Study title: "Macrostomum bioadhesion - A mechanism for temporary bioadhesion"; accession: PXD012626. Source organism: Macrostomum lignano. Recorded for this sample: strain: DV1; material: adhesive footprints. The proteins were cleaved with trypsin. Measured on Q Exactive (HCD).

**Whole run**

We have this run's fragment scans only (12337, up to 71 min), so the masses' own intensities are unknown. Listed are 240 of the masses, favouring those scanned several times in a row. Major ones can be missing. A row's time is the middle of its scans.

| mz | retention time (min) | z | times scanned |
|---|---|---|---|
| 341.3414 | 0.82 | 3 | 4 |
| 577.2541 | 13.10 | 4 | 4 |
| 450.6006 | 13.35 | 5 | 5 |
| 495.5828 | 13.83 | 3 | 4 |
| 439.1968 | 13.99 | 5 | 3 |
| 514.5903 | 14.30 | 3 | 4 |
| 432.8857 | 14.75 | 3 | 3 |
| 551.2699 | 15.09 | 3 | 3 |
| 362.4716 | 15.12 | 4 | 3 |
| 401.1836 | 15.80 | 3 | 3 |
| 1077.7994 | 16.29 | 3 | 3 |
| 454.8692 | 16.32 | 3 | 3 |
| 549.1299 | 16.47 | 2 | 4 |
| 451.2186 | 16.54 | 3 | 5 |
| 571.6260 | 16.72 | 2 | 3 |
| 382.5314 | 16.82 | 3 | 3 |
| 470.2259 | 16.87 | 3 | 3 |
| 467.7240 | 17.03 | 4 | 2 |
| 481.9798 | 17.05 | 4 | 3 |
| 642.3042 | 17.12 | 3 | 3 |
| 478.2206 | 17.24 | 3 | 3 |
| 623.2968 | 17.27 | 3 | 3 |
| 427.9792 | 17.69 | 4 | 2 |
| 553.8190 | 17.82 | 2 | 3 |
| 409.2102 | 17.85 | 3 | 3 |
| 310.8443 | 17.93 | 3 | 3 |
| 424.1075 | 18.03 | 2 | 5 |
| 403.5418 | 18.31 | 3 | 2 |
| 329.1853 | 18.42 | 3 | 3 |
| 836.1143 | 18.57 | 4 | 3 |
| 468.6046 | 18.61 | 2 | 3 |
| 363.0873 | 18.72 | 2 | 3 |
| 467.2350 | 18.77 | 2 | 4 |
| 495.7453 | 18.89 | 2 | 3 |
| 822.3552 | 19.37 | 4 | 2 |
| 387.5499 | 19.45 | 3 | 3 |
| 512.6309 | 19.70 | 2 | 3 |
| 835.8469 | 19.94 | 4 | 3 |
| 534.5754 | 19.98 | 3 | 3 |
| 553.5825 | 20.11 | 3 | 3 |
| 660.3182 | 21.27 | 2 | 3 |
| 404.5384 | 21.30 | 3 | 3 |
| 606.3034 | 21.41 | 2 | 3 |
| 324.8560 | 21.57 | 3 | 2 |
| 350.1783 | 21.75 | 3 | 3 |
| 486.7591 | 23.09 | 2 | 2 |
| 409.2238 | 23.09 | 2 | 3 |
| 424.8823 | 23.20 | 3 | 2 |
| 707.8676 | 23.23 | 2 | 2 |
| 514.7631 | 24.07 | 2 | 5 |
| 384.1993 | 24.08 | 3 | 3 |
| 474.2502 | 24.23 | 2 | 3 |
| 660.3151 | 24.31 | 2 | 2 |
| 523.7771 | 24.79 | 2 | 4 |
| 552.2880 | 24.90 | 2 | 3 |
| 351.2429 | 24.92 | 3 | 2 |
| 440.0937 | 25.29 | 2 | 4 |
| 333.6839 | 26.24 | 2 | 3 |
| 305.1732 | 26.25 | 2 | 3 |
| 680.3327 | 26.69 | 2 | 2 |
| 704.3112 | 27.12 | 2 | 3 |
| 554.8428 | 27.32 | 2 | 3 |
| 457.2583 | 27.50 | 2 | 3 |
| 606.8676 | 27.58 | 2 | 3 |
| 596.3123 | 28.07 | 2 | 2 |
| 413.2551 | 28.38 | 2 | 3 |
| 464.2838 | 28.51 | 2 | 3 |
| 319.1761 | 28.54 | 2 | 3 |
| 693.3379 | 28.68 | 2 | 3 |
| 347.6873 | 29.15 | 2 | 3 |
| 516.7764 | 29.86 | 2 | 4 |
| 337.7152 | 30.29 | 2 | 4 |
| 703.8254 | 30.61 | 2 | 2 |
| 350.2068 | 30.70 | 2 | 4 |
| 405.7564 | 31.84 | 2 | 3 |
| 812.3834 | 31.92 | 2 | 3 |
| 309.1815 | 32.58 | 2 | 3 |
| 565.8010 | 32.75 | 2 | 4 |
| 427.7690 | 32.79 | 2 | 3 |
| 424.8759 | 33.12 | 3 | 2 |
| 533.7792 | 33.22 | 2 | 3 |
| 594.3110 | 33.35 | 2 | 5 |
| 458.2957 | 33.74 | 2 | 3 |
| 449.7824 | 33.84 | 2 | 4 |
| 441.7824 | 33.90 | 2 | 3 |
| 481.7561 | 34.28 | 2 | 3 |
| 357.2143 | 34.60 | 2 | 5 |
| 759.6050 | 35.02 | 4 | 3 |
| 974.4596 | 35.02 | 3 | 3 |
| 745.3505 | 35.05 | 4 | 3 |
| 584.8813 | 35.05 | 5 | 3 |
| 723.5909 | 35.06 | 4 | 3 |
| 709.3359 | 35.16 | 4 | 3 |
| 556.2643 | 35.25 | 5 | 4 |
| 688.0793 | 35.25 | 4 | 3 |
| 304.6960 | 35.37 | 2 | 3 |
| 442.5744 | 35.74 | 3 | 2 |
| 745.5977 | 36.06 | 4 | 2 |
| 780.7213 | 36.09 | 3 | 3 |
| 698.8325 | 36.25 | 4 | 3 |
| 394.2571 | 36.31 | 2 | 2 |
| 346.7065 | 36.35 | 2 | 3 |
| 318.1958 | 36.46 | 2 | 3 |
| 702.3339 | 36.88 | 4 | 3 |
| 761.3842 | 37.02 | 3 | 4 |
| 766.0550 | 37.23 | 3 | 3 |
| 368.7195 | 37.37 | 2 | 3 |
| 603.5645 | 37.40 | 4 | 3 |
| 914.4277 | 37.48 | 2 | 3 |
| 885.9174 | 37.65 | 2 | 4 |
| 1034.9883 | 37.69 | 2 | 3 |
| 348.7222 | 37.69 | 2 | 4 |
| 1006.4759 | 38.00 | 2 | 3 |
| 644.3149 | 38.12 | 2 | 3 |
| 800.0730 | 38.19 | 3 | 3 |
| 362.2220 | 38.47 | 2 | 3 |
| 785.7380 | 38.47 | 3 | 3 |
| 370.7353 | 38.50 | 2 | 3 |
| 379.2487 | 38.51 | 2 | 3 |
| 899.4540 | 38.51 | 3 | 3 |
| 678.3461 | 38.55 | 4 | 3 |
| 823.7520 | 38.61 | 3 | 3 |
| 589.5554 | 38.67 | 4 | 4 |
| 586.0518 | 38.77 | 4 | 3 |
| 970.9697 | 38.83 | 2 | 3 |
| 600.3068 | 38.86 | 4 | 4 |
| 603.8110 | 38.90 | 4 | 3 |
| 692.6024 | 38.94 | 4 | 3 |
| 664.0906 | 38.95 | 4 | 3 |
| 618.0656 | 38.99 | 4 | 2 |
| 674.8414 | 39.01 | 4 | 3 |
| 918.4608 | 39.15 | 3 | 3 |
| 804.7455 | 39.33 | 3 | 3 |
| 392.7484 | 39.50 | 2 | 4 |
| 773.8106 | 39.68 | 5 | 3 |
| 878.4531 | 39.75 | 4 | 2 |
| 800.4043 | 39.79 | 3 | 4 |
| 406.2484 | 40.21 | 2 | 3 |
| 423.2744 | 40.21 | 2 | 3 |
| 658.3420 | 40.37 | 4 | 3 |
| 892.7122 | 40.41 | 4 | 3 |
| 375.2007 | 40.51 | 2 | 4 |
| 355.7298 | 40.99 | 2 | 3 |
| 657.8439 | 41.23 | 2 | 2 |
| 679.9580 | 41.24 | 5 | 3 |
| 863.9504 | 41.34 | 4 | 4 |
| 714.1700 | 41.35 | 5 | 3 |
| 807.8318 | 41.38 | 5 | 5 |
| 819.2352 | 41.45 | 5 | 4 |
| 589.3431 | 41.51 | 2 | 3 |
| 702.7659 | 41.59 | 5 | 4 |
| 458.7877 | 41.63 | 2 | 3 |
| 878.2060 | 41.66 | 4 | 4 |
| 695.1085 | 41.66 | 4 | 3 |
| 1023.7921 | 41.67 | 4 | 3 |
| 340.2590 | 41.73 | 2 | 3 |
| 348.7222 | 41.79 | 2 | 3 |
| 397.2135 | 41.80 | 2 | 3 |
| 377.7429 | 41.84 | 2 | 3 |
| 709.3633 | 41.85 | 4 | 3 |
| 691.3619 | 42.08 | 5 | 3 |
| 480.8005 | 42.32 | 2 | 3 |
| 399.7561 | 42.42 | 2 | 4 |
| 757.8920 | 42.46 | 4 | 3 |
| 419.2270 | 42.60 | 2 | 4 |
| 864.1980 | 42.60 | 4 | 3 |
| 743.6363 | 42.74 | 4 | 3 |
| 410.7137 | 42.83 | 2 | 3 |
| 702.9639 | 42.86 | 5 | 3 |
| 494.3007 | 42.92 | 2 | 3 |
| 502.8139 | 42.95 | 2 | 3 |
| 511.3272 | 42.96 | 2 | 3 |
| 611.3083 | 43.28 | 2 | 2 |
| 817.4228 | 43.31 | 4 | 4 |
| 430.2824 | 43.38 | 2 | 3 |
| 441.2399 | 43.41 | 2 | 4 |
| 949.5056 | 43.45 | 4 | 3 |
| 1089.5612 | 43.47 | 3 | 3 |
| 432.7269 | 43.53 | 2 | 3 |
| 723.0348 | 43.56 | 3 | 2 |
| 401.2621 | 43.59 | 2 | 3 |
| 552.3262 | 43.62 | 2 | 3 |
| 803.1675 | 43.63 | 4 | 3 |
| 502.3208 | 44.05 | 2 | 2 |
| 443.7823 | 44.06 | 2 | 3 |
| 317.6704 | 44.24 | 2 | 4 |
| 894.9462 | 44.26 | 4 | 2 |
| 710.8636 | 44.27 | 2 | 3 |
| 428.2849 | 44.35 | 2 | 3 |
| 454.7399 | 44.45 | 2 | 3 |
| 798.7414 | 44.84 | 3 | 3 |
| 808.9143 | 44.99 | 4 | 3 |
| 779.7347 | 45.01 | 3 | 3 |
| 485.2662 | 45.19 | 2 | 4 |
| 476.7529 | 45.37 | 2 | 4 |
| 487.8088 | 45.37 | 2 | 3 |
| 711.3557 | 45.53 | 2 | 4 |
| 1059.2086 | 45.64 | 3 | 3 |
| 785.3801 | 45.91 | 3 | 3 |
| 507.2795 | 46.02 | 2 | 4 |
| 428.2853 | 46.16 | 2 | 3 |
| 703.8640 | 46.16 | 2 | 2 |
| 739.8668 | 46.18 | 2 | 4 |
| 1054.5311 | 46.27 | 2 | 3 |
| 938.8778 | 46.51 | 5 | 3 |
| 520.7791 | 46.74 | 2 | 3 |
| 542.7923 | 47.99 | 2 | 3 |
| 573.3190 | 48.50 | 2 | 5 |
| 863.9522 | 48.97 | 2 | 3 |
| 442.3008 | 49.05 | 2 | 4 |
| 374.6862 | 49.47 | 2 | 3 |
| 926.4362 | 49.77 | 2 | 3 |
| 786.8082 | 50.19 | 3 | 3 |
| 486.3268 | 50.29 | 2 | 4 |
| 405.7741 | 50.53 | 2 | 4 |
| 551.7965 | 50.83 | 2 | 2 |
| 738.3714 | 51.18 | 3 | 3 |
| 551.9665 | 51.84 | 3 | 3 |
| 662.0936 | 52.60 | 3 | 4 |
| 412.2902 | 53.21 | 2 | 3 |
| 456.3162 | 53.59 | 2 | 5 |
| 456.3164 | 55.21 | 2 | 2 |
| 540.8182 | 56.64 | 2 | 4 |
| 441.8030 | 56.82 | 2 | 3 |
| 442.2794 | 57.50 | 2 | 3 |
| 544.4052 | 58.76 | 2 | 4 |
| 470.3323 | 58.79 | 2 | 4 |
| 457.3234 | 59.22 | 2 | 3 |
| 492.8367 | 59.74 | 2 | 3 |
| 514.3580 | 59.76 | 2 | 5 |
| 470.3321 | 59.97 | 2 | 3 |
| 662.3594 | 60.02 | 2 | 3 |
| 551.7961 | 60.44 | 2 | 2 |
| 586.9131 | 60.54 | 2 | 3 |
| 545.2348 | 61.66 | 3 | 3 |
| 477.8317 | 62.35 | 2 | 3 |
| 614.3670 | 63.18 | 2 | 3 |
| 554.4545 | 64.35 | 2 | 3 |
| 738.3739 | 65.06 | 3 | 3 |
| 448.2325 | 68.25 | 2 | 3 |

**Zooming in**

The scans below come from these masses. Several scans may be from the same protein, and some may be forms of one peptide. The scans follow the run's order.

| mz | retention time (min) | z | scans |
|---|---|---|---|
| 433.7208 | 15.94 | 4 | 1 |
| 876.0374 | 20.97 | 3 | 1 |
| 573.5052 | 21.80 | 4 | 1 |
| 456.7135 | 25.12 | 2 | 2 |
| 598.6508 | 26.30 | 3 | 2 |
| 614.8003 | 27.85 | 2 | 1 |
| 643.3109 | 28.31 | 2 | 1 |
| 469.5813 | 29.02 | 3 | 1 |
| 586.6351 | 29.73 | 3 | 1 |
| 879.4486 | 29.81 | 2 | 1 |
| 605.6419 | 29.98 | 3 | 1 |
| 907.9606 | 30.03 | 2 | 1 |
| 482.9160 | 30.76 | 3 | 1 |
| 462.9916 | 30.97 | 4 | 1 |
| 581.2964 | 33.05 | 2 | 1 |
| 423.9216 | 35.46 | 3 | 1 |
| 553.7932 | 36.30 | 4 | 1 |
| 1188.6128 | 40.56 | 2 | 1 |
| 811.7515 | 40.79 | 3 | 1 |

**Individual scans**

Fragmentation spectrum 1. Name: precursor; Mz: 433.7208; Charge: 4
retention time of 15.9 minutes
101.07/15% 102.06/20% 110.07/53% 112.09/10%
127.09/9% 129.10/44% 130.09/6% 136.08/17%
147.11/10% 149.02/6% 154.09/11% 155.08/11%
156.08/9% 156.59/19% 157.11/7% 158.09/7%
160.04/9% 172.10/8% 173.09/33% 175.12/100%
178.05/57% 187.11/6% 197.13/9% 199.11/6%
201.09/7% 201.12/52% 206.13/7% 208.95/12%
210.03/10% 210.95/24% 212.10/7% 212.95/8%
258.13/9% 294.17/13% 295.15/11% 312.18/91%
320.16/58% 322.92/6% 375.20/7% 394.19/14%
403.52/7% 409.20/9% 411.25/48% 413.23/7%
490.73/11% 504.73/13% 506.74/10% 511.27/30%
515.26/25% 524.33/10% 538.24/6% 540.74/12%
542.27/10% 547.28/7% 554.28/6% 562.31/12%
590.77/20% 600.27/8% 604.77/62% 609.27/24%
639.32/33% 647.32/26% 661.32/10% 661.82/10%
Suggested sequence: AEHRDEREGQLVHR (prob. 0.99)
Matched peaks:
175.12: y1
312.18: y2
604.77: b10^2+
110.07: immonium H
411.25: y3
173.09: a2
511.27: y12^3+
609.27: b5
102.06: immonium E
156.59: y2^2+
101.07: immonium Q
294.17: y2-H2O
540.74: b9^2+
562.31: y9^2+
295.15: y2-NH3
112.09: immonium R-NH3
524.33: y4
661.82: b11^2+ isotope
661.32: b11^2+
409.20: internal HRD
375.20: y9^3+
157.11: y1-H2O
206.13: y3^2+
403.52: b10^3+
201.09: b2
158.09: y1-NH3
538.24: internal EHRD
554.28: y13^3+

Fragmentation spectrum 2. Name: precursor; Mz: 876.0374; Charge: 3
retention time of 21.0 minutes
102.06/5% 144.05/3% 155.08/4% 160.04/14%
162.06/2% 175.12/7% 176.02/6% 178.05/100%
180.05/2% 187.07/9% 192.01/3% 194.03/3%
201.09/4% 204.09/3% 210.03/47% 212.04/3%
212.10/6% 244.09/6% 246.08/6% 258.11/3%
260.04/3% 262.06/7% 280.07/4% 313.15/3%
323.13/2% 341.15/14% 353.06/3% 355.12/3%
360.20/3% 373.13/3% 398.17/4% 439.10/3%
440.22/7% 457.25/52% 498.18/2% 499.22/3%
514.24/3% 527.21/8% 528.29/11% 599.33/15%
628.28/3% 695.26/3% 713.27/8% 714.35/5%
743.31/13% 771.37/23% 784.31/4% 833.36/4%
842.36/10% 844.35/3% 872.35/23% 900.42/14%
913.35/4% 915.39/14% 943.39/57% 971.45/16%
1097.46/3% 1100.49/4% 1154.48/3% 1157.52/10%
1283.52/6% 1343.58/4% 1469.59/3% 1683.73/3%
Suggested sequence: RGGGGENDEAPGGEGEGEAEGDAAPGQR (prob. 0.99)
Matched peaks:
943.39: b10
457.25: y4
771.37: y8
872.35: b9
971.45: y10
599.33: y6
915.39: a10
341.15: internal PGGE
900.42: y9
743.31: b8
528.29: y5
842.36: y18^2+
1157.52: y12
187.07: internal GE
527.21: internal PGGEGE
440.22: y4-NH3
175.12: y1
212.10: internal PGG
244.09: internal EN
1283.52: b14
102.06: immonium E
714.35: y7
155.08: internal PG
1343.58: y14
201.09: internal EA
398.17: internal PGGEG
833.36: y18-H2O^2+
1100.49: y11
844.35: a9
373.13: internal GEGE
1469.59: b16
1683.73: y18
628.28: b7
360.20: y3
1097.46: b12
1154.48: b13
258.11: internal GEA
514.24: b6

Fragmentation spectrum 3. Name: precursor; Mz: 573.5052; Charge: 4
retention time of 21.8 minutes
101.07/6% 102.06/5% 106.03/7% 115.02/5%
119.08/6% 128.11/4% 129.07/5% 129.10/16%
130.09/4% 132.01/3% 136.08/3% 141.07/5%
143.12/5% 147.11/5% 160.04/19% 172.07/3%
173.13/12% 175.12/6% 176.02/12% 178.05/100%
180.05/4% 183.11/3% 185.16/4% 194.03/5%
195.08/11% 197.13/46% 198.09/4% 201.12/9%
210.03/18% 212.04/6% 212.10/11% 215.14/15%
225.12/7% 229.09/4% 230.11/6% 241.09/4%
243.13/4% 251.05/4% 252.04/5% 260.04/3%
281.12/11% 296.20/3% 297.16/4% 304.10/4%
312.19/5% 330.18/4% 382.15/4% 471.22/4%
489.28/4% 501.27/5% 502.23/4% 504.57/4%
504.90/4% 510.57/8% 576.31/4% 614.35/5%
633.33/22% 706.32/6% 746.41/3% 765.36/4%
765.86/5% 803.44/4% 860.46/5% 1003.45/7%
Suggested sequence: unassigned

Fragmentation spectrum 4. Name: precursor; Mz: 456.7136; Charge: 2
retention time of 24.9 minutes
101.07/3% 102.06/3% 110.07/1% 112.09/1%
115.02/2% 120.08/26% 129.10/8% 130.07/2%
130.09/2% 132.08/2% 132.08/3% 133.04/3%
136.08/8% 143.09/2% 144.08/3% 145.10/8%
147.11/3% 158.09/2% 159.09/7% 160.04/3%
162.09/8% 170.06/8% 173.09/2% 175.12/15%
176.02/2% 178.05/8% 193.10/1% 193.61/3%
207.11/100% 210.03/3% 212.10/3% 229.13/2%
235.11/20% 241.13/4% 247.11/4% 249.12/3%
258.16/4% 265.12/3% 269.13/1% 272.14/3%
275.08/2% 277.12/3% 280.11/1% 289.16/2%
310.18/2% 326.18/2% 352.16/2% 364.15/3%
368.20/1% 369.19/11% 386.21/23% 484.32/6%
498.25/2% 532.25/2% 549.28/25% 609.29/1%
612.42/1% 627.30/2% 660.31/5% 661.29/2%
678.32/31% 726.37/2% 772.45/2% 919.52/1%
Suggested sequence: SFEYPNR (prob. 0.99)
Matched peaks:
207.11: a2
678.32: y5
120.08: immonium F
549.28: y4
386.21: y3
235.11: b2
175.12: y1
369.19: y3-NH3
136.08: immonium Y
660.31: y5-H2O
249.12: internal FE-CO
272.14: y2-NH3
277.12: internal FE
102.06: immonium E
212.10: internal PN
364.15: b3
532.25: y4-NH3
158.09: y1-NH3
661.29: y5-NH3
289.16: y2
112.09: immonium R-NH3
368.20: y3-H2O

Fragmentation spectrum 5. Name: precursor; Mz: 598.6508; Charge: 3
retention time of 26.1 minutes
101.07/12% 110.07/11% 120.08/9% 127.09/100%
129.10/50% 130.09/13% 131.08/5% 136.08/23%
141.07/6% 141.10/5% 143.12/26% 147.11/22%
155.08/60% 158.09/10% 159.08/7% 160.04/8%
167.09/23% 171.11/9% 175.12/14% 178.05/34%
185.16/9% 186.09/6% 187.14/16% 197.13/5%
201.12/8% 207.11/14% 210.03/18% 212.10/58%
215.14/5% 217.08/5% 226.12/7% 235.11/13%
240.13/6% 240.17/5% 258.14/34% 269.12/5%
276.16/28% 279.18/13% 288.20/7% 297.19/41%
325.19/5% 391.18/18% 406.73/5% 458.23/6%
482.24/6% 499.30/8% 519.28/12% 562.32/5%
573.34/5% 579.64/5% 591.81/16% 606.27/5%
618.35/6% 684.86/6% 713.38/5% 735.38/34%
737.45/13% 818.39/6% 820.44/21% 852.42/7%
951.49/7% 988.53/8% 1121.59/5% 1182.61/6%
Suggested sequence: GPGITSVH[Carbamidomethyl]EQLVKDEK (prob. 0.90)
Matched peaks:
127.09: a2
155.08: b2
212.10: b3
129.10: y1-H2O
297.19: a4
258.14: y2-H2O
735.38: y12^2+
276.16: y2
143.12: internal GI-CO
147.11: y1
820.44: y14^2+
391.18: y3
591.81: y9^2+
187.14: internal IT-CO
130.09: y1-NH3
519.28: y4
101.07: immonium Q
110.07: immonium H
171.11: internal GI
988.53: y8
618.35: y5
684.86: y11^2+
482.24: internal TSVH[Carbamidomethyl]
1182.61: y9
325.19: b4
197.13: internal IT-H2O
215.14: internal IT
579.64: y15^3+

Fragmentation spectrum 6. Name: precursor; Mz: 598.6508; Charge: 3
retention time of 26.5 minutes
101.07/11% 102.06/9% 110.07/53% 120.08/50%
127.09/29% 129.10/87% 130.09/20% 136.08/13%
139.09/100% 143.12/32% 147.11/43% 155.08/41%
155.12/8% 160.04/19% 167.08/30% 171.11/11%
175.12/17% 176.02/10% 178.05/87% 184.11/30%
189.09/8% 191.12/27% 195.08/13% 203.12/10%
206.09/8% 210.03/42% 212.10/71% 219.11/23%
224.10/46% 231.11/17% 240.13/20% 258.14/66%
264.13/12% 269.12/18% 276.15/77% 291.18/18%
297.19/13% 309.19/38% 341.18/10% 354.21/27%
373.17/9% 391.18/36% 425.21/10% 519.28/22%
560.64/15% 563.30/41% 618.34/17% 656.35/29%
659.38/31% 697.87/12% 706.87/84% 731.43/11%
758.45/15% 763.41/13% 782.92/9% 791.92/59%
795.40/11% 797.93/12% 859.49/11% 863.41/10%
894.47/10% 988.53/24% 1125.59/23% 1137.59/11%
Suggested sequence: [Carbamidomethyl]-GPGITSVHEQLVKDEK (prob. 0.35)
Matched peaks:
129.10: y1-H2O
706.87: y12^2+
276.15: y2
212.10: b2
258.14: y2-H2O
791.92: y14^2+
110.07: immonium H
147.11: y1
155.08: internal PG
563.30: y9^2+
391.18: y3
143.12: internal GI-CO
184.11: a2
656.35: y11^2+
127.09: internal PG-CO
988.53: y8
1125.59: y9
519.28: y4
130.09: y1-NH3
269.12: b3
618.34: y5
560.64: y15^3+
763.41: y13^2+
697.87: y12-H2O^2+
101.07: immonium Q
731.43: y6
859.49: y7
171.11: internal GI
425.21: internal TSVH
373.17: y3-H2O
782.92: y14-H2O^2+
102.06: immonium E
189.09: internal TS

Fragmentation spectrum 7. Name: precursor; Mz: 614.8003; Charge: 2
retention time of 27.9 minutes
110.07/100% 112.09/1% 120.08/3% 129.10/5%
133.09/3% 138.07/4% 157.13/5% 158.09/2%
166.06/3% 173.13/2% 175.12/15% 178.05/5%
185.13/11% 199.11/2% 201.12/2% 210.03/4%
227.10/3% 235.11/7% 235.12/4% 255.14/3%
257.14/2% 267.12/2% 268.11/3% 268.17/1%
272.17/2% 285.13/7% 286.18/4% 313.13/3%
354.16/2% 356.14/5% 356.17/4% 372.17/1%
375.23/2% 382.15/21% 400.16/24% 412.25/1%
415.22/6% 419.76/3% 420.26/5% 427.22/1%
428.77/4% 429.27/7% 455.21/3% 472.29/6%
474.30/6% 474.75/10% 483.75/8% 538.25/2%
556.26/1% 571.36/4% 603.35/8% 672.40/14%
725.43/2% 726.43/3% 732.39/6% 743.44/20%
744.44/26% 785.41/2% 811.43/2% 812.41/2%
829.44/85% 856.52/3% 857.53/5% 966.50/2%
Suggested sequence: DFHPEEVTVR (prob. 0.99)
Matched peaks:
110.07: immonium H
829.44: y7
400.16: b3
382.15: b3-H2O
175.12: y1
474.75: y8-H2O^2+
603.35: y5
483.75: y8^2+
285.13: internal FH
235.11: a2
415.22: y7^2+
732.39: y6
474.30: y4
356.14: internal PEE
235.12: internal HP
227.10: internal PE
455.21: internal PEEV
120.08: immonium F
966.50: y8
257.14: internal FH-CO
199.11: internal PE-CO
173.13: internal VT-CO
812.41: y7-NH3
201.12: internal VT
811.43: y7-H2O
158.09: y1-NH3
375.23: y3
556.26: internal PEEVT
112.09: immonium R-NH3
372.17: a3

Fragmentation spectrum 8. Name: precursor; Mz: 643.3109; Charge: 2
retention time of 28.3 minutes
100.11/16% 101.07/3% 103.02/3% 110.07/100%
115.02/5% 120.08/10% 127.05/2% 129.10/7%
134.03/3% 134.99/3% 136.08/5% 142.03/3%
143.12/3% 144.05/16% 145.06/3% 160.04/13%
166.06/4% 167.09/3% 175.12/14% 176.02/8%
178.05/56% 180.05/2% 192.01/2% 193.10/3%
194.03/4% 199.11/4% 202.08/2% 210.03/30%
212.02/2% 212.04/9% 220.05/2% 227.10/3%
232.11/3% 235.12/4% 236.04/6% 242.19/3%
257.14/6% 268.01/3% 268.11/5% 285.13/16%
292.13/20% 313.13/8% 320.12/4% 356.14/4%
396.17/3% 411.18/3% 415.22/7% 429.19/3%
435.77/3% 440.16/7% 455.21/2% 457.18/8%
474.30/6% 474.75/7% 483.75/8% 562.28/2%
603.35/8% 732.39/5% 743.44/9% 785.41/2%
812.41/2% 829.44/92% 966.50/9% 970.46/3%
Against scan 7, this peptide measures about 57.02 Da heavier. Shared peaks include that scan's y1, y4, y5, y6, y7, y7^2+, y8 and y8^2+. Moved by the same mass: that scan's b3 to 457.18.
Suggested sequence: [Carbamidomethyl]-DFHPEEVTVR (prob. 0.50) / D[Carbamidomethyl]FHPEEVTVR (prob. 0.15)
The fragments leave the site open.
Matched peaks, taking the likeliest candidate:
110.07: immonium H
829.44: y7
292.13: a2
285.13: internal FH
175.12: y1
120.08: immonium F
966.50: y8
483.75: y8^2+
603.35: y5
457.18: b3
415.22: y7^2+
474.75: y8-H2O^2+
257.14: internal FH-CO
474.30: y4
732.39: y6
356.14: internal PEE
199.11: internal PE-CO
235.12: internal HP
320.12: b2
429.19: a3
145.06: a1
227.10: internal PE
455.21: internal PEEV
812.41: y7-NH3

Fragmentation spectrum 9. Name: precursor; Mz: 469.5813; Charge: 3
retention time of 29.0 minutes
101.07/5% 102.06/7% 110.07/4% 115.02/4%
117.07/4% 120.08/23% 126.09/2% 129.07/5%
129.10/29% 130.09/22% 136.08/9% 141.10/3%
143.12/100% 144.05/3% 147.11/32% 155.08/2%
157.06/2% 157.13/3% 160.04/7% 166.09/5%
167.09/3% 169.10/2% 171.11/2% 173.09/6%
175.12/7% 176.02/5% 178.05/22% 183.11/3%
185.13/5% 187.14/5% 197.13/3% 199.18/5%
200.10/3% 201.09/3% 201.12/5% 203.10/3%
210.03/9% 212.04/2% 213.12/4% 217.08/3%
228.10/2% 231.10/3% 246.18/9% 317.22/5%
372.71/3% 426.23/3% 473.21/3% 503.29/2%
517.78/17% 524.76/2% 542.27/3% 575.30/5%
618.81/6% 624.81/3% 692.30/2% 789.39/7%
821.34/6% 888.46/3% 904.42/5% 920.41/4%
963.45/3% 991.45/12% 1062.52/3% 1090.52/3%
Suggested sequence: [Carbamidomethyl]-LSDFRADEVAVK (prob. 0.85)
Matched peaks:
143.12: a1
147.11: y1
129.10: y1-H2O
120.08: immonium F
130.09: y1-NH3
517.78: y9^2+
991.45: b8
246.18: y2
102.06: immonium E
618.81: y11^2+
317.22: y3
575.30: y10^2+
1090.52: b9
1062.52: a9
963.45: a8
171.11: b1

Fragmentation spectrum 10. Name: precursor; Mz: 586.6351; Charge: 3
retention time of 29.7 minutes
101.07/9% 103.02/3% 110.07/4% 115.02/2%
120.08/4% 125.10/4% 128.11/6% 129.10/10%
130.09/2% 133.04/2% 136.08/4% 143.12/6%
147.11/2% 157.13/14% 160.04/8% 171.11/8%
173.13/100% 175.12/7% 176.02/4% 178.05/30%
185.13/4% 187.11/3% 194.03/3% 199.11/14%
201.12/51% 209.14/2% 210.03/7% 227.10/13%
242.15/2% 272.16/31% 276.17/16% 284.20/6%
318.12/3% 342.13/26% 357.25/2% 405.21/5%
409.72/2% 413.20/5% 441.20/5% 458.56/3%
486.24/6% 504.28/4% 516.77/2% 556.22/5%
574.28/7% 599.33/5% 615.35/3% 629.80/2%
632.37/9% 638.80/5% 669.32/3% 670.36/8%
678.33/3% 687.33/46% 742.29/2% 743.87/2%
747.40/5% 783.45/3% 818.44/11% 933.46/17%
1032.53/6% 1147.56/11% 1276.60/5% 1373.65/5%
Suggested sequence: TVALPEDVDADKVETR (prob. 0.99)
Matched peaks:
173.13: a2
201.12: b2
687.33: y12^2+
272.16: b3
342.13: internal PED
933.46: y8
276.17: y2
199.11: internal PE-CO
157.13: internal AL-CO
227.10: internal PE
818.44: y7
1147.56: y10
632.37: y5
171.11: internal VA
574.28: y10^2+
175.12: y1
1032.53: y9
284.20: internal VAL
143.12: internal VA-CO
638.80: y11^2+
405.21: y3
747.40: y6
1276.60: y11
1373.65: y12
556.22: internal PEDVD
441.20: internal PEDV
504.28: y4
185.13: internal AL
615.35: y5-NH3
678.33: y12-H2O^2+
516.77: y9^2+
629.80: y11-H2O^2+
743.87: y13^2+
409.72: y7^2+

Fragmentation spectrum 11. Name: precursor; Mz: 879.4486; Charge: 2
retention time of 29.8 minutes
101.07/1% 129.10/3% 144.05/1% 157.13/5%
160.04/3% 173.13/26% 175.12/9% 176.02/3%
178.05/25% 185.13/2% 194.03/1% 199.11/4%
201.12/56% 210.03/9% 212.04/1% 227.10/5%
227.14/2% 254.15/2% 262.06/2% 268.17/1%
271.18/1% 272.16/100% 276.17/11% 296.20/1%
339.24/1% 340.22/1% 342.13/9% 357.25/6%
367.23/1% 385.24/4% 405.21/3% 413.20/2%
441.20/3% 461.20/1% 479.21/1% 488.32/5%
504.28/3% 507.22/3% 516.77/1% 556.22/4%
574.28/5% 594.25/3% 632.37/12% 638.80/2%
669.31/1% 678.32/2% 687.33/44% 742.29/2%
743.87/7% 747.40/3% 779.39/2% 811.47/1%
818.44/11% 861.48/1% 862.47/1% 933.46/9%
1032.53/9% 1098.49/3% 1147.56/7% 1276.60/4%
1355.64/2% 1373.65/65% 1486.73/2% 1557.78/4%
Same neutral mass as scan 10, in a different charge state and at about the same time. The peaks in common include scan 10's y9^2+, y10, y10^2+, y11, y11^2+, y12, y12^2+ and y13^2+.
Suggested sequence: TVALPEDVDADKVETR (prob. 0.99)
Matched peaks:
272.16: b3
1373.65: y12
201.12: b2
687.33: y12^2+
173.13: a2
632.37: y5
276.17: y2
818.44: y7
1032.53: y9
933.46: y8
342.13: internal PED
175.12: y1
1147.56: y10
743.87: y13^2+
357.25: a4
157.13: internal AL-CO
227.10: internal PE
574.28: y10^2+
385.24: b4
1276.60: y11
1557.78: y14
199.11: internal PE-CO
556.22: internal PEDVD
405.21: y3
747.40: y6
504.28: y4
441.20: internal PEDV
779.39: y14^2+
1355.64: y12-H2O
638.80: y11^2+
1486.73: y13
678.32: y12-H2O^2+
185.13: internal AL
254.15: b3-H2O
367.23: b4-H2O
516.77: y9^2+

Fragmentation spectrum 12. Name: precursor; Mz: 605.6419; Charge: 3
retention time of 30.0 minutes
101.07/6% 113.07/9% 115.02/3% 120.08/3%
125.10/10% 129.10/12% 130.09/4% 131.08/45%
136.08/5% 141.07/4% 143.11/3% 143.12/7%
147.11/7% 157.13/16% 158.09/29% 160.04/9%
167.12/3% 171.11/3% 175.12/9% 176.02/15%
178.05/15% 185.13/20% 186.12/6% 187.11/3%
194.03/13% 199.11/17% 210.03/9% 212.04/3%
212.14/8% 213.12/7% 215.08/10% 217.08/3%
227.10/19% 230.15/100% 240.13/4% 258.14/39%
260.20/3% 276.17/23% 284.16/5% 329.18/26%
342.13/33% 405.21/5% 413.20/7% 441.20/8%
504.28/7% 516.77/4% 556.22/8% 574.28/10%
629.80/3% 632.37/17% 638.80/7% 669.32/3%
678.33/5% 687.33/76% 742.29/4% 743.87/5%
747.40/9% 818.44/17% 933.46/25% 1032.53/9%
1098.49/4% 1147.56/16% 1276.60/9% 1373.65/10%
Compared with scan 10, the neutral mass is about 57.02 Da heavier. The peaks in common include scan 10's y9^2+, y10, y10^2+, y11, y11^2+, y12, y12^2+ and y13^2+. Shifted by that mass: scan 10's b2 to 258.14, b3 to 329.18.
Suggested sequence: [Carbamidomethyl]-TVALPEDVDADKVETR (prob. 0.70)
Matched peaks:
230.15: a2
687.33: y12^2+
131.08: a1
258.14: b2
342.13: internal PED
158.09: y1-NH3
329.18: b3
933.46: y8
276.17: y2
185.13: internal AL
227.10: internal PE
818.44: y7
199.11: internal PE-CO
632.37: y5
157.13: internal AL-CO
1147.56: y10
1373.65: y12
574.28: y10^2+
1032.53: y9
1276.60: y11
175.12: y1
747.40: y6
441.20: internal PEDV
556.22: internal PEDVD
504.28: y4
638.80: y11^2+
143.12: internal VA-CO
743.87: y13^2+
405.21: y3
678.33: y12-H2O^2+
516.77: y9^2+
240.13: b2-H2O
171.11: internal VA
629.80: y11-H2O^2+

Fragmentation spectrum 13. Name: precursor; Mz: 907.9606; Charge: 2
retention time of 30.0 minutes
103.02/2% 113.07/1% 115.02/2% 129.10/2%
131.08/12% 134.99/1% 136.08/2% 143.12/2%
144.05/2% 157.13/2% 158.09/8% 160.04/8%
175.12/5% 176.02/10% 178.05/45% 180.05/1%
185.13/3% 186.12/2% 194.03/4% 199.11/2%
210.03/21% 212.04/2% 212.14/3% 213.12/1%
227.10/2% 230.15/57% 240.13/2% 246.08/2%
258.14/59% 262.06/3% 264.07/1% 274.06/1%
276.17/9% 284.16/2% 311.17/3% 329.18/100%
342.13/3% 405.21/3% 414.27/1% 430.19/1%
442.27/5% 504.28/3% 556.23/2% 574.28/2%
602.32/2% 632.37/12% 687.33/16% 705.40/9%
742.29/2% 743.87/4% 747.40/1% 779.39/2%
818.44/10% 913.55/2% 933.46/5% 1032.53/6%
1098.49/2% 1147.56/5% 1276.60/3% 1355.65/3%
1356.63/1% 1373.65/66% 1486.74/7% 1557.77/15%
Against scan 10, this peptide measures about 57.02 Da heavier. The peaks in common include that scan's y8, y9, y10, y10^2+, y11, y12, y12^2+ and y13^2+. Shifted by that mass: scan 10's b2 to 258.14, b3 to 329.18.
Suggested sequence: [Carbamidomethyl]-TVALPEDVDADKVETR (prob. 0.65)
Matched peaks:
329.18: b3
1373.65: y12
258.14: b2
230.15: a2
687.33: y12^2+
1557.77: y14
131.08: a1
632.37: y5
818.44: y7
276.17: y2
158.09: y1-NH3
1486.74: y13
1032.53: y9
1147.56: y10
175.12: y1
933.46: y8
442.27: b4
743.87: y13^2+
1276.60: y11
185.13: internal AL
342.13: internal PED
1355.65: y12-H2O
405.21: y3
311.17: b3-H2O
504.28: y4
199.11: internal PE-CO
556.23: internal PEDVD
240.13: b2-H2O
779.39: y14^2+
227.10: internal PE
574.28: y10^2+
157.13: internal AL-CO
1356.63: y12-NH3
747.40: y6
430.19: internal DADK
414.27: a4

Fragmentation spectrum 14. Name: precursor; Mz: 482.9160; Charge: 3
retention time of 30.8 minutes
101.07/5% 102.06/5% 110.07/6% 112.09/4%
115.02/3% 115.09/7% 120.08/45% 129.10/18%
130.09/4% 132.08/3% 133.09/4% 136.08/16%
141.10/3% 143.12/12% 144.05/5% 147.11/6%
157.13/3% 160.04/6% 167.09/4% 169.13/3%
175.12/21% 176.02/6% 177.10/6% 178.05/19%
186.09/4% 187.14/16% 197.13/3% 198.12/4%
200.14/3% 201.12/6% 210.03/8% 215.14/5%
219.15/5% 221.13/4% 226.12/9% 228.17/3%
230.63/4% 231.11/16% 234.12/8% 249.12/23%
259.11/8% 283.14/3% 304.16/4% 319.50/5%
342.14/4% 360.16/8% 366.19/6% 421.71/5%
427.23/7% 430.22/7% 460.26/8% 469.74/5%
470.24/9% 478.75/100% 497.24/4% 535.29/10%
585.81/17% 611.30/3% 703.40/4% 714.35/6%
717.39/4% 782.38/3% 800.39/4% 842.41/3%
Suggested sequence: EFTLPQGVDRER (prob. 0.99)
Matched peaks:
478.75: y8^2+
120.08: immonium F
249.12: a2
175.12: y1
585.81: y10^2+
187.14: internal TL-CO
535.29: y9^2+
226.12: internal PQ
470.24: y8-NH3^2+
360.16: b3-H2O
460.26: y3
259.11: b2-H2O
430.22: y7^2+
366.19: y6^2+
714.35: y6-NH3
469.74: y8-H2O^2+
421.71: y7-NH3^2+
102.06: a1
101.07: immonium Q
215.14: internal TL
497.24: internal PQGVD
198.12: internal PQ-CO
112.09: immonium R-NH3
304.16: y2
230.63: y3^2+
197.13: internal TL-H2O
283.14: internal PQG
842.41: y7-NH3

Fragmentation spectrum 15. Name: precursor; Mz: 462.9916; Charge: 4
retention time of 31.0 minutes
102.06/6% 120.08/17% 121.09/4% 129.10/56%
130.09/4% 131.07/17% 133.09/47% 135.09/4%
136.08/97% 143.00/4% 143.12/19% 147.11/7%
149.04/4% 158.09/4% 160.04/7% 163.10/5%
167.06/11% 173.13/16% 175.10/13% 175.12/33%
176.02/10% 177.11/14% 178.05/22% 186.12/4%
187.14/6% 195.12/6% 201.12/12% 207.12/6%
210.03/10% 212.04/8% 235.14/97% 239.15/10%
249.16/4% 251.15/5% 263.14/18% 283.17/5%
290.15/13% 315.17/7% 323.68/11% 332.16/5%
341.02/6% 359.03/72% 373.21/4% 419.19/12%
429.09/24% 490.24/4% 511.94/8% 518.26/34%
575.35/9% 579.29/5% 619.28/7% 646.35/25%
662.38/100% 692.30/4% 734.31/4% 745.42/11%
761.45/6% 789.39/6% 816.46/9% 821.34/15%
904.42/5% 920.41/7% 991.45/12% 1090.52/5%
Suggested sequence: LSDFRADEVAVKVEDR (prob. 0.99)
Matched peaks:
518.26: y4
175.12: y1
646.35: y5
120.08: immonium F
173.13: a2
290.15: y2
419.19: y3
201.12: b2
323.68: y5^2+
745.42: y6
816.46: y7
511.94: y13^3+
315.17: y5-NH3^2+
102.06: immonium E
579.29: y15^3+
373.21: y6^2+
490.24: internal DFRA
158.09: y1-NH3

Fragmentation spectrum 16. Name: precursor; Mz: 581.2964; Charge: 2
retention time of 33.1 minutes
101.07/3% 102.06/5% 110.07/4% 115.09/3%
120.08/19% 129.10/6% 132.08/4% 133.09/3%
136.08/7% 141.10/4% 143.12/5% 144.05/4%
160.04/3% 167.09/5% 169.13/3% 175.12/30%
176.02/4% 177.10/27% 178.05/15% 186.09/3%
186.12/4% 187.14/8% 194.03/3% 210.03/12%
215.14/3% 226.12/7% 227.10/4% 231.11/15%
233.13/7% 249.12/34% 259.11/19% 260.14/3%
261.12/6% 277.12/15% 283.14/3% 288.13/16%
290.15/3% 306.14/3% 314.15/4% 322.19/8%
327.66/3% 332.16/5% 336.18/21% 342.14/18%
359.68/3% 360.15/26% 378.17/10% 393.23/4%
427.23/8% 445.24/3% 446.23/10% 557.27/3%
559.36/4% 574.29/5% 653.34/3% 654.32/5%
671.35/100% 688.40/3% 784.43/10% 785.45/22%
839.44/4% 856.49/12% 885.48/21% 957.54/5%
Suggested sequence: EFTLPQGVDR (prob. 0.99)
Matched peaks:
671.35: y6
249.12: a2
175.12: y1
360.15: b3-H2O
336.18: y6^2+
885.48: y8
120.08: immonium F
259.11: b2-H2O
277.12: b2
446.23: y4
378.17: b3
784.43: y7
187.14: internal TL-CO
226.12: internal PQ
574.29: y5
102.06: a1
654.32: y6-NH3
653.34: y6-H2O
327.66: y6-NH3^2+
101.07: immonium Q
557.27: y5-NH3
215.14: internal TL
290.15: y2
283.14: internal PQG

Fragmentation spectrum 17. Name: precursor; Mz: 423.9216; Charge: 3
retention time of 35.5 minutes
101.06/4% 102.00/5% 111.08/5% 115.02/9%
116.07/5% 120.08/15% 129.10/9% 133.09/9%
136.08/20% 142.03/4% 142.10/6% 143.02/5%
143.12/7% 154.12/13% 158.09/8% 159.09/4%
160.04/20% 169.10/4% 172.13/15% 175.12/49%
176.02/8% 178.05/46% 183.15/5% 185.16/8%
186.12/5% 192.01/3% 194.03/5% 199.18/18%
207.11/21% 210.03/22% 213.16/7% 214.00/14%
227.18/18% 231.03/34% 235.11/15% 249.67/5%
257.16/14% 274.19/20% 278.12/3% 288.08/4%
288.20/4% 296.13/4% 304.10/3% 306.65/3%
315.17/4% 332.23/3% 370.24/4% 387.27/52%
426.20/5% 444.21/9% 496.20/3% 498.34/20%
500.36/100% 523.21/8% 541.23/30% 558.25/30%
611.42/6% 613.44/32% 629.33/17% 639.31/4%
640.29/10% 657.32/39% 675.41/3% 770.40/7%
Suggested sequence: KGEENVLLLVR (prob. 0.99)
Matched peaks:
500.36: y4
387.27: y3
175.12: y1
657.32: b6
613.44: y5
541.23: b5-NH3
558.25: b5
274.19: y2
227.18: internal LL
199.18: internal LL-CO
629.33: a6
257.16: y2-NH3
640.29: b6-NH3
444.21: b4
185.16: internal VL-CO
158.09: y1-NH3
770.40: b7
213.16: internal VL
186.12: b2
426.20: b4-H2O
370.24: y3-NH3
315.17: b3
639.31: b6-H2O
169.10: b2-NH3

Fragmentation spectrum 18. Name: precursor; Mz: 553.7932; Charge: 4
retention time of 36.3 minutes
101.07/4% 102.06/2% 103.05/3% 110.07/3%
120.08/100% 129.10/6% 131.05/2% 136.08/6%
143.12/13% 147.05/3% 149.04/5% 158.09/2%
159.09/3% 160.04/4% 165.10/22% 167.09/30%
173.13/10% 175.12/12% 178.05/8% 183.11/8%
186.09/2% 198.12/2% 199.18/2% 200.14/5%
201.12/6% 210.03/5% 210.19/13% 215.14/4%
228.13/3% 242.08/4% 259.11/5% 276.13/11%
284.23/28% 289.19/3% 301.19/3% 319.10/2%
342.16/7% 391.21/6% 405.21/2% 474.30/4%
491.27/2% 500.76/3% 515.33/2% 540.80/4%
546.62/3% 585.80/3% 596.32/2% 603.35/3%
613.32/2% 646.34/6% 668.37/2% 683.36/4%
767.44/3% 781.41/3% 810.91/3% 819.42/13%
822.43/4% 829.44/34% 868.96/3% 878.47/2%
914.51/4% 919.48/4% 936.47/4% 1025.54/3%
Relative to scan 7, the neutral mass is about 983.56 Da heavier. Recurring here: scan 7's y1, y4, y5 and y7.
Suggested sequence: FQVTVPVRDFH[Carbamidomethyl]PEEVTVR (prob. 0.70)
Matched peaks:
120.08: immonium F
829.44: y7
819.42: y13^2+
175.12: y1
276.13: b2
173.13: internal VT-CO
183.11: internal VT-H2O
342.16: internal FH[Carbamidomethyl]
201.12: internal VT
646.34: y16^3+
259.11: b2-NH3
200.14: internal QV-CO
101.07: immonium Q
683.36: b11-H2O^2+
474.30: y4
546.62: y13^3+
603.35: y5
810.91: y13-NH3^2+
585.80: y9^2+
110.07: immonium H
228.13: internal QV
1025.54: b9-NH3
868.96: y14^2+
102.06: immonium E
158.09: y1-NH3

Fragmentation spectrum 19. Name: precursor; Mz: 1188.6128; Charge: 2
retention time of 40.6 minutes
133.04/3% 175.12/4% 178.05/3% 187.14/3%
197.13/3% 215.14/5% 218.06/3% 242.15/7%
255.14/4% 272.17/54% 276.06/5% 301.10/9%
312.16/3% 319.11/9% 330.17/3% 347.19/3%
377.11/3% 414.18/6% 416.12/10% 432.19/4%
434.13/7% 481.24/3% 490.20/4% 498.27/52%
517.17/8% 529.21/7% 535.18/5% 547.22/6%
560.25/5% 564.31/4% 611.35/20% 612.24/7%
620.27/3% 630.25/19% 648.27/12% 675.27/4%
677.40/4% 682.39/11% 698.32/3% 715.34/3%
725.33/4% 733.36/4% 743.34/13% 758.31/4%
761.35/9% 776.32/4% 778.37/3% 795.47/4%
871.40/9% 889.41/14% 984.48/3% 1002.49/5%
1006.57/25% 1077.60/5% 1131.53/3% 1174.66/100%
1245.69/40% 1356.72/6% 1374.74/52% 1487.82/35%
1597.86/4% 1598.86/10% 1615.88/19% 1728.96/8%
Suggested sequence: LTDC[Carbamidomethyl]GTLQIEAPAPNLALPEPR (prob. 0.99)
Matched peaks:
1174.66: y11
272.17: y2
498.27: y4
1374.74: y13
1245.69: y12
1487.82: y14
1006.57: y9
611.35: y5
630.25: b6-H2O
1615.88: y15
889.41: b8
743.34: b7-H2O
648.27: b6
682.39: y6
1598.86: y15-NH3
301.10: internal C[Carbamidomethyl]GT-H2O
319.11: internal C[Carbamidomethyl]GT
871.40: b8-H2O
761.35: b7
1728.96: y16
242.15: internal LQ
434.13: internal TDC[Carbamidomethyl]G
529.21: b5-H2O
547.22: b5
1356.72: y13-H2O
276.06: internal DC[Carbamidomethyl]
215.14: b2
1077.60: y10
1002.49: b9
255.14: y2-NH3
432.19: internal C[Carbamidomethyl]GTL
175.12: y1
795.47: y7
490.20: b4
733.36: a7
564.31: internal PAPNLA
1597.86: y15-H2O
330.17: b3
481.24: y4-NH3
984.48: b9-H2O
197.13: b2-H2O
133.04: immonium C(cam)
187.14: a2
620.27: a6
377.11: internal TDC[Carbamidomethyl]
1131.53: b10
312.16: b3-H2O
218.06: internal C[Carbamidomethyl]G

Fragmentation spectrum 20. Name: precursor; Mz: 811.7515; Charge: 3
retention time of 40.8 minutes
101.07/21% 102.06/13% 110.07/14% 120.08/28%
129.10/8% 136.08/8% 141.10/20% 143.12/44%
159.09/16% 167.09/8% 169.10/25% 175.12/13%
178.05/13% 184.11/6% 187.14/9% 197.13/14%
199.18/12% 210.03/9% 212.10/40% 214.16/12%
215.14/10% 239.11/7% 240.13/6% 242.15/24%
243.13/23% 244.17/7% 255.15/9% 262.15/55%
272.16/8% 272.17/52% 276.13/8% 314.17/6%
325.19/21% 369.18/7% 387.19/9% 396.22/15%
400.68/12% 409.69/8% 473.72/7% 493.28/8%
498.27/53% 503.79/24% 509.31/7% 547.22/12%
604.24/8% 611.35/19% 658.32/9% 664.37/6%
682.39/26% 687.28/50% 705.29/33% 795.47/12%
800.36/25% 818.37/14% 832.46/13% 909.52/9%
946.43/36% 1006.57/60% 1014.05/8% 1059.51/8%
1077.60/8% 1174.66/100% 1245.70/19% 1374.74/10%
Compared with scan 19, this peptide measures about 57.02 Da heavier. Recurring here: scan 19's y5, y6, y7, y9, y10, y11, y12 and y13. Moved by the same mass: that scan's b2 to 272.16, b3 to 387.19, b4 to 547.22, b5 to 604.24, b6 to 705.29.
Suggested sequence: [Carbamidomethyl]-LTDC[Carbamidomethyl]GTLQIEAPAPNLALPEPR (prob. 0.65) / LTD[Carbamidomethyl]C[Carbamidomethyl]GTLQIEAPAPNLALPEPR (prob. 0.10)
The fragments leave the site open.
Matched peaks, taking the likeliest candidate:
1174.66: y11
1006.57: y9
498.27: y4
272.17: y2
687.28: b6-H2O
143.12: a1
212.10: internal PN
946.43: b8
705.29: b6
682.39: y6
800.36: b7-H2O
169.10: internal AP
503.79: y9^2+
242.15: internal LQ
243.13: internal IE
101.07: immonium Q
325.19: internal PNL
141.10: internal AP-CO
611.35: y5
1245.70: y12
396.22: internal APNL
818.37: b7
197.13: internal TL-H2O
175.12: y1
102.06: immonium E
795.47: y7
547.22: b4
214.16: internal LQ-CO
1374.74: y13
215.14: internal TL
255.15: y2-NH3
187.14: internal TL-CO
909.52: y8
387.19: b3
1077.60: y10
493.28: internal PAPNL
272.16: b2
1059.51: b9
604.24: b5
369.18: b3-H2O
244.17: a2
509.31: internal PNLAL
184.11: internal PN-CO
240.13: internal APA
314.17: internal IEA

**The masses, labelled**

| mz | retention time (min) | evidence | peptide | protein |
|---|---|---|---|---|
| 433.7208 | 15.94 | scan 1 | AEHRDEREGQLVHR | SHSP domain-containing protein (A0A267EKQ7) |
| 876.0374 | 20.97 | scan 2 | RGGGGENDEAPGGEGEGEAEGDAAPGQR | RWD domain-containing protein (A0A267EQ14) |
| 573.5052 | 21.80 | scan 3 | unknown | - |
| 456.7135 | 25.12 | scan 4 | SFEYPNR | SHSP domain-containing protein (A0A267EKQ7) |
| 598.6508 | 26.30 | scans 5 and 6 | GPGITSVH[Carbamidomethyl]EQLVKDEK | SHSP domain-containing protein (A0A267EKQ7) |
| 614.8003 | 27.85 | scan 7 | DFHPEEVTVR | SHSP domain-containing protein (A0A267EKQ7) |
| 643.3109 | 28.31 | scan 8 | [Carbamidomethyl]-DFHPEEVTVR (uncertain) | SHSP domain-containing protein (A0A267EKQ7), if the peptide is right |
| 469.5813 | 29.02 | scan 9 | [Carbamidomethyl]-LSDFRADEVAVK | SHSP domain-containing protein (A0A267EKQ7) |
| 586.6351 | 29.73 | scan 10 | TVALPEDVDADKVETR | SHSP domain-containing protein (A0A267EKQ7) |
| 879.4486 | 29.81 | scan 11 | TVALPEDVDADKVETR | SHSP domain-containing protein (A0A267EKQ7) |
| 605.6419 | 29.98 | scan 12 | [Carbamidomethyl]-TVALPEDVDADKVETR (uncertain) | SHSP domain-containing protein (A0A267EKQ7), if the peptide is right |
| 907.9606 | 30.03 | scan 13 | [Carbamidomethyl]-TVALPEDVDADKVETR (uncertain) | SHSP domain-containing protein (A0A267EKQ7), if the peptide is right |
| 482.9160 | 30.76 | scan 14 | EFTLPQGVDRER | SHSP domain-containing protein (A0A267EKQ7) |
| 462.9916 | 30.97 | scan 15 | LSDFRADEVAVKVEDR | SHSP domain-containing protein (A0A267EKQ7) |
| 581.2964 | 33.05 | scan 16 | EFTLPQGVDR | SHSP domain-containing protein (A0A267EKQ7) |
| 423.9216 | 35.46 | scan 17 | KGEENVLLLVR | RWD domain-containing protein (A0A267EQ14) |
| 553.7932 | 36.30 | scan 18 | FQVTVPVRDFH[Carbamidomethyl]PEEVTVR (uncertain) | SHSP domain-containing protein (A0A267EKQ7), if the peptide is right |
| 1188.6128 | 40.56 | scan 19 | LTDC[Carbamidomethyl]GTLQIEAPAPNLALPEPR | SHSP domain-containing protein (A0A267EKQ7) |
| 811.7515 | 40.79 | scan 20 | [Carbamidomethyl]-LTDC[Carbamidomethyl]GTLQIEAPAPNLALPEPR (uncertain) | SHSP domain-containing protein (A0A267EKQ7), if the peptide is right |

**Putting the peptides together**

- Scans 1, 4, 5, 7, 9, 10, 11, 14, 15, 16 and 19: 10 peptides of SHSP domain-containing protein (BOX15_Mlig011207g2, A0A267EKQ7). These scans cover residues 12-18, 64-79, 99-114, 159-174, 188-197, 207-220, 225-236 and 241-262 of its 275 residues. Scans 6, 8, 12, 13, 18 and 20 may belong here too.
- Scans 2 and 17: 2 peptides of RWD domain-containing protein (BOX15_Mlig034055g1, A0A267EQ14). These scans cover residues 97-107 and 253-280 of its 439 residues.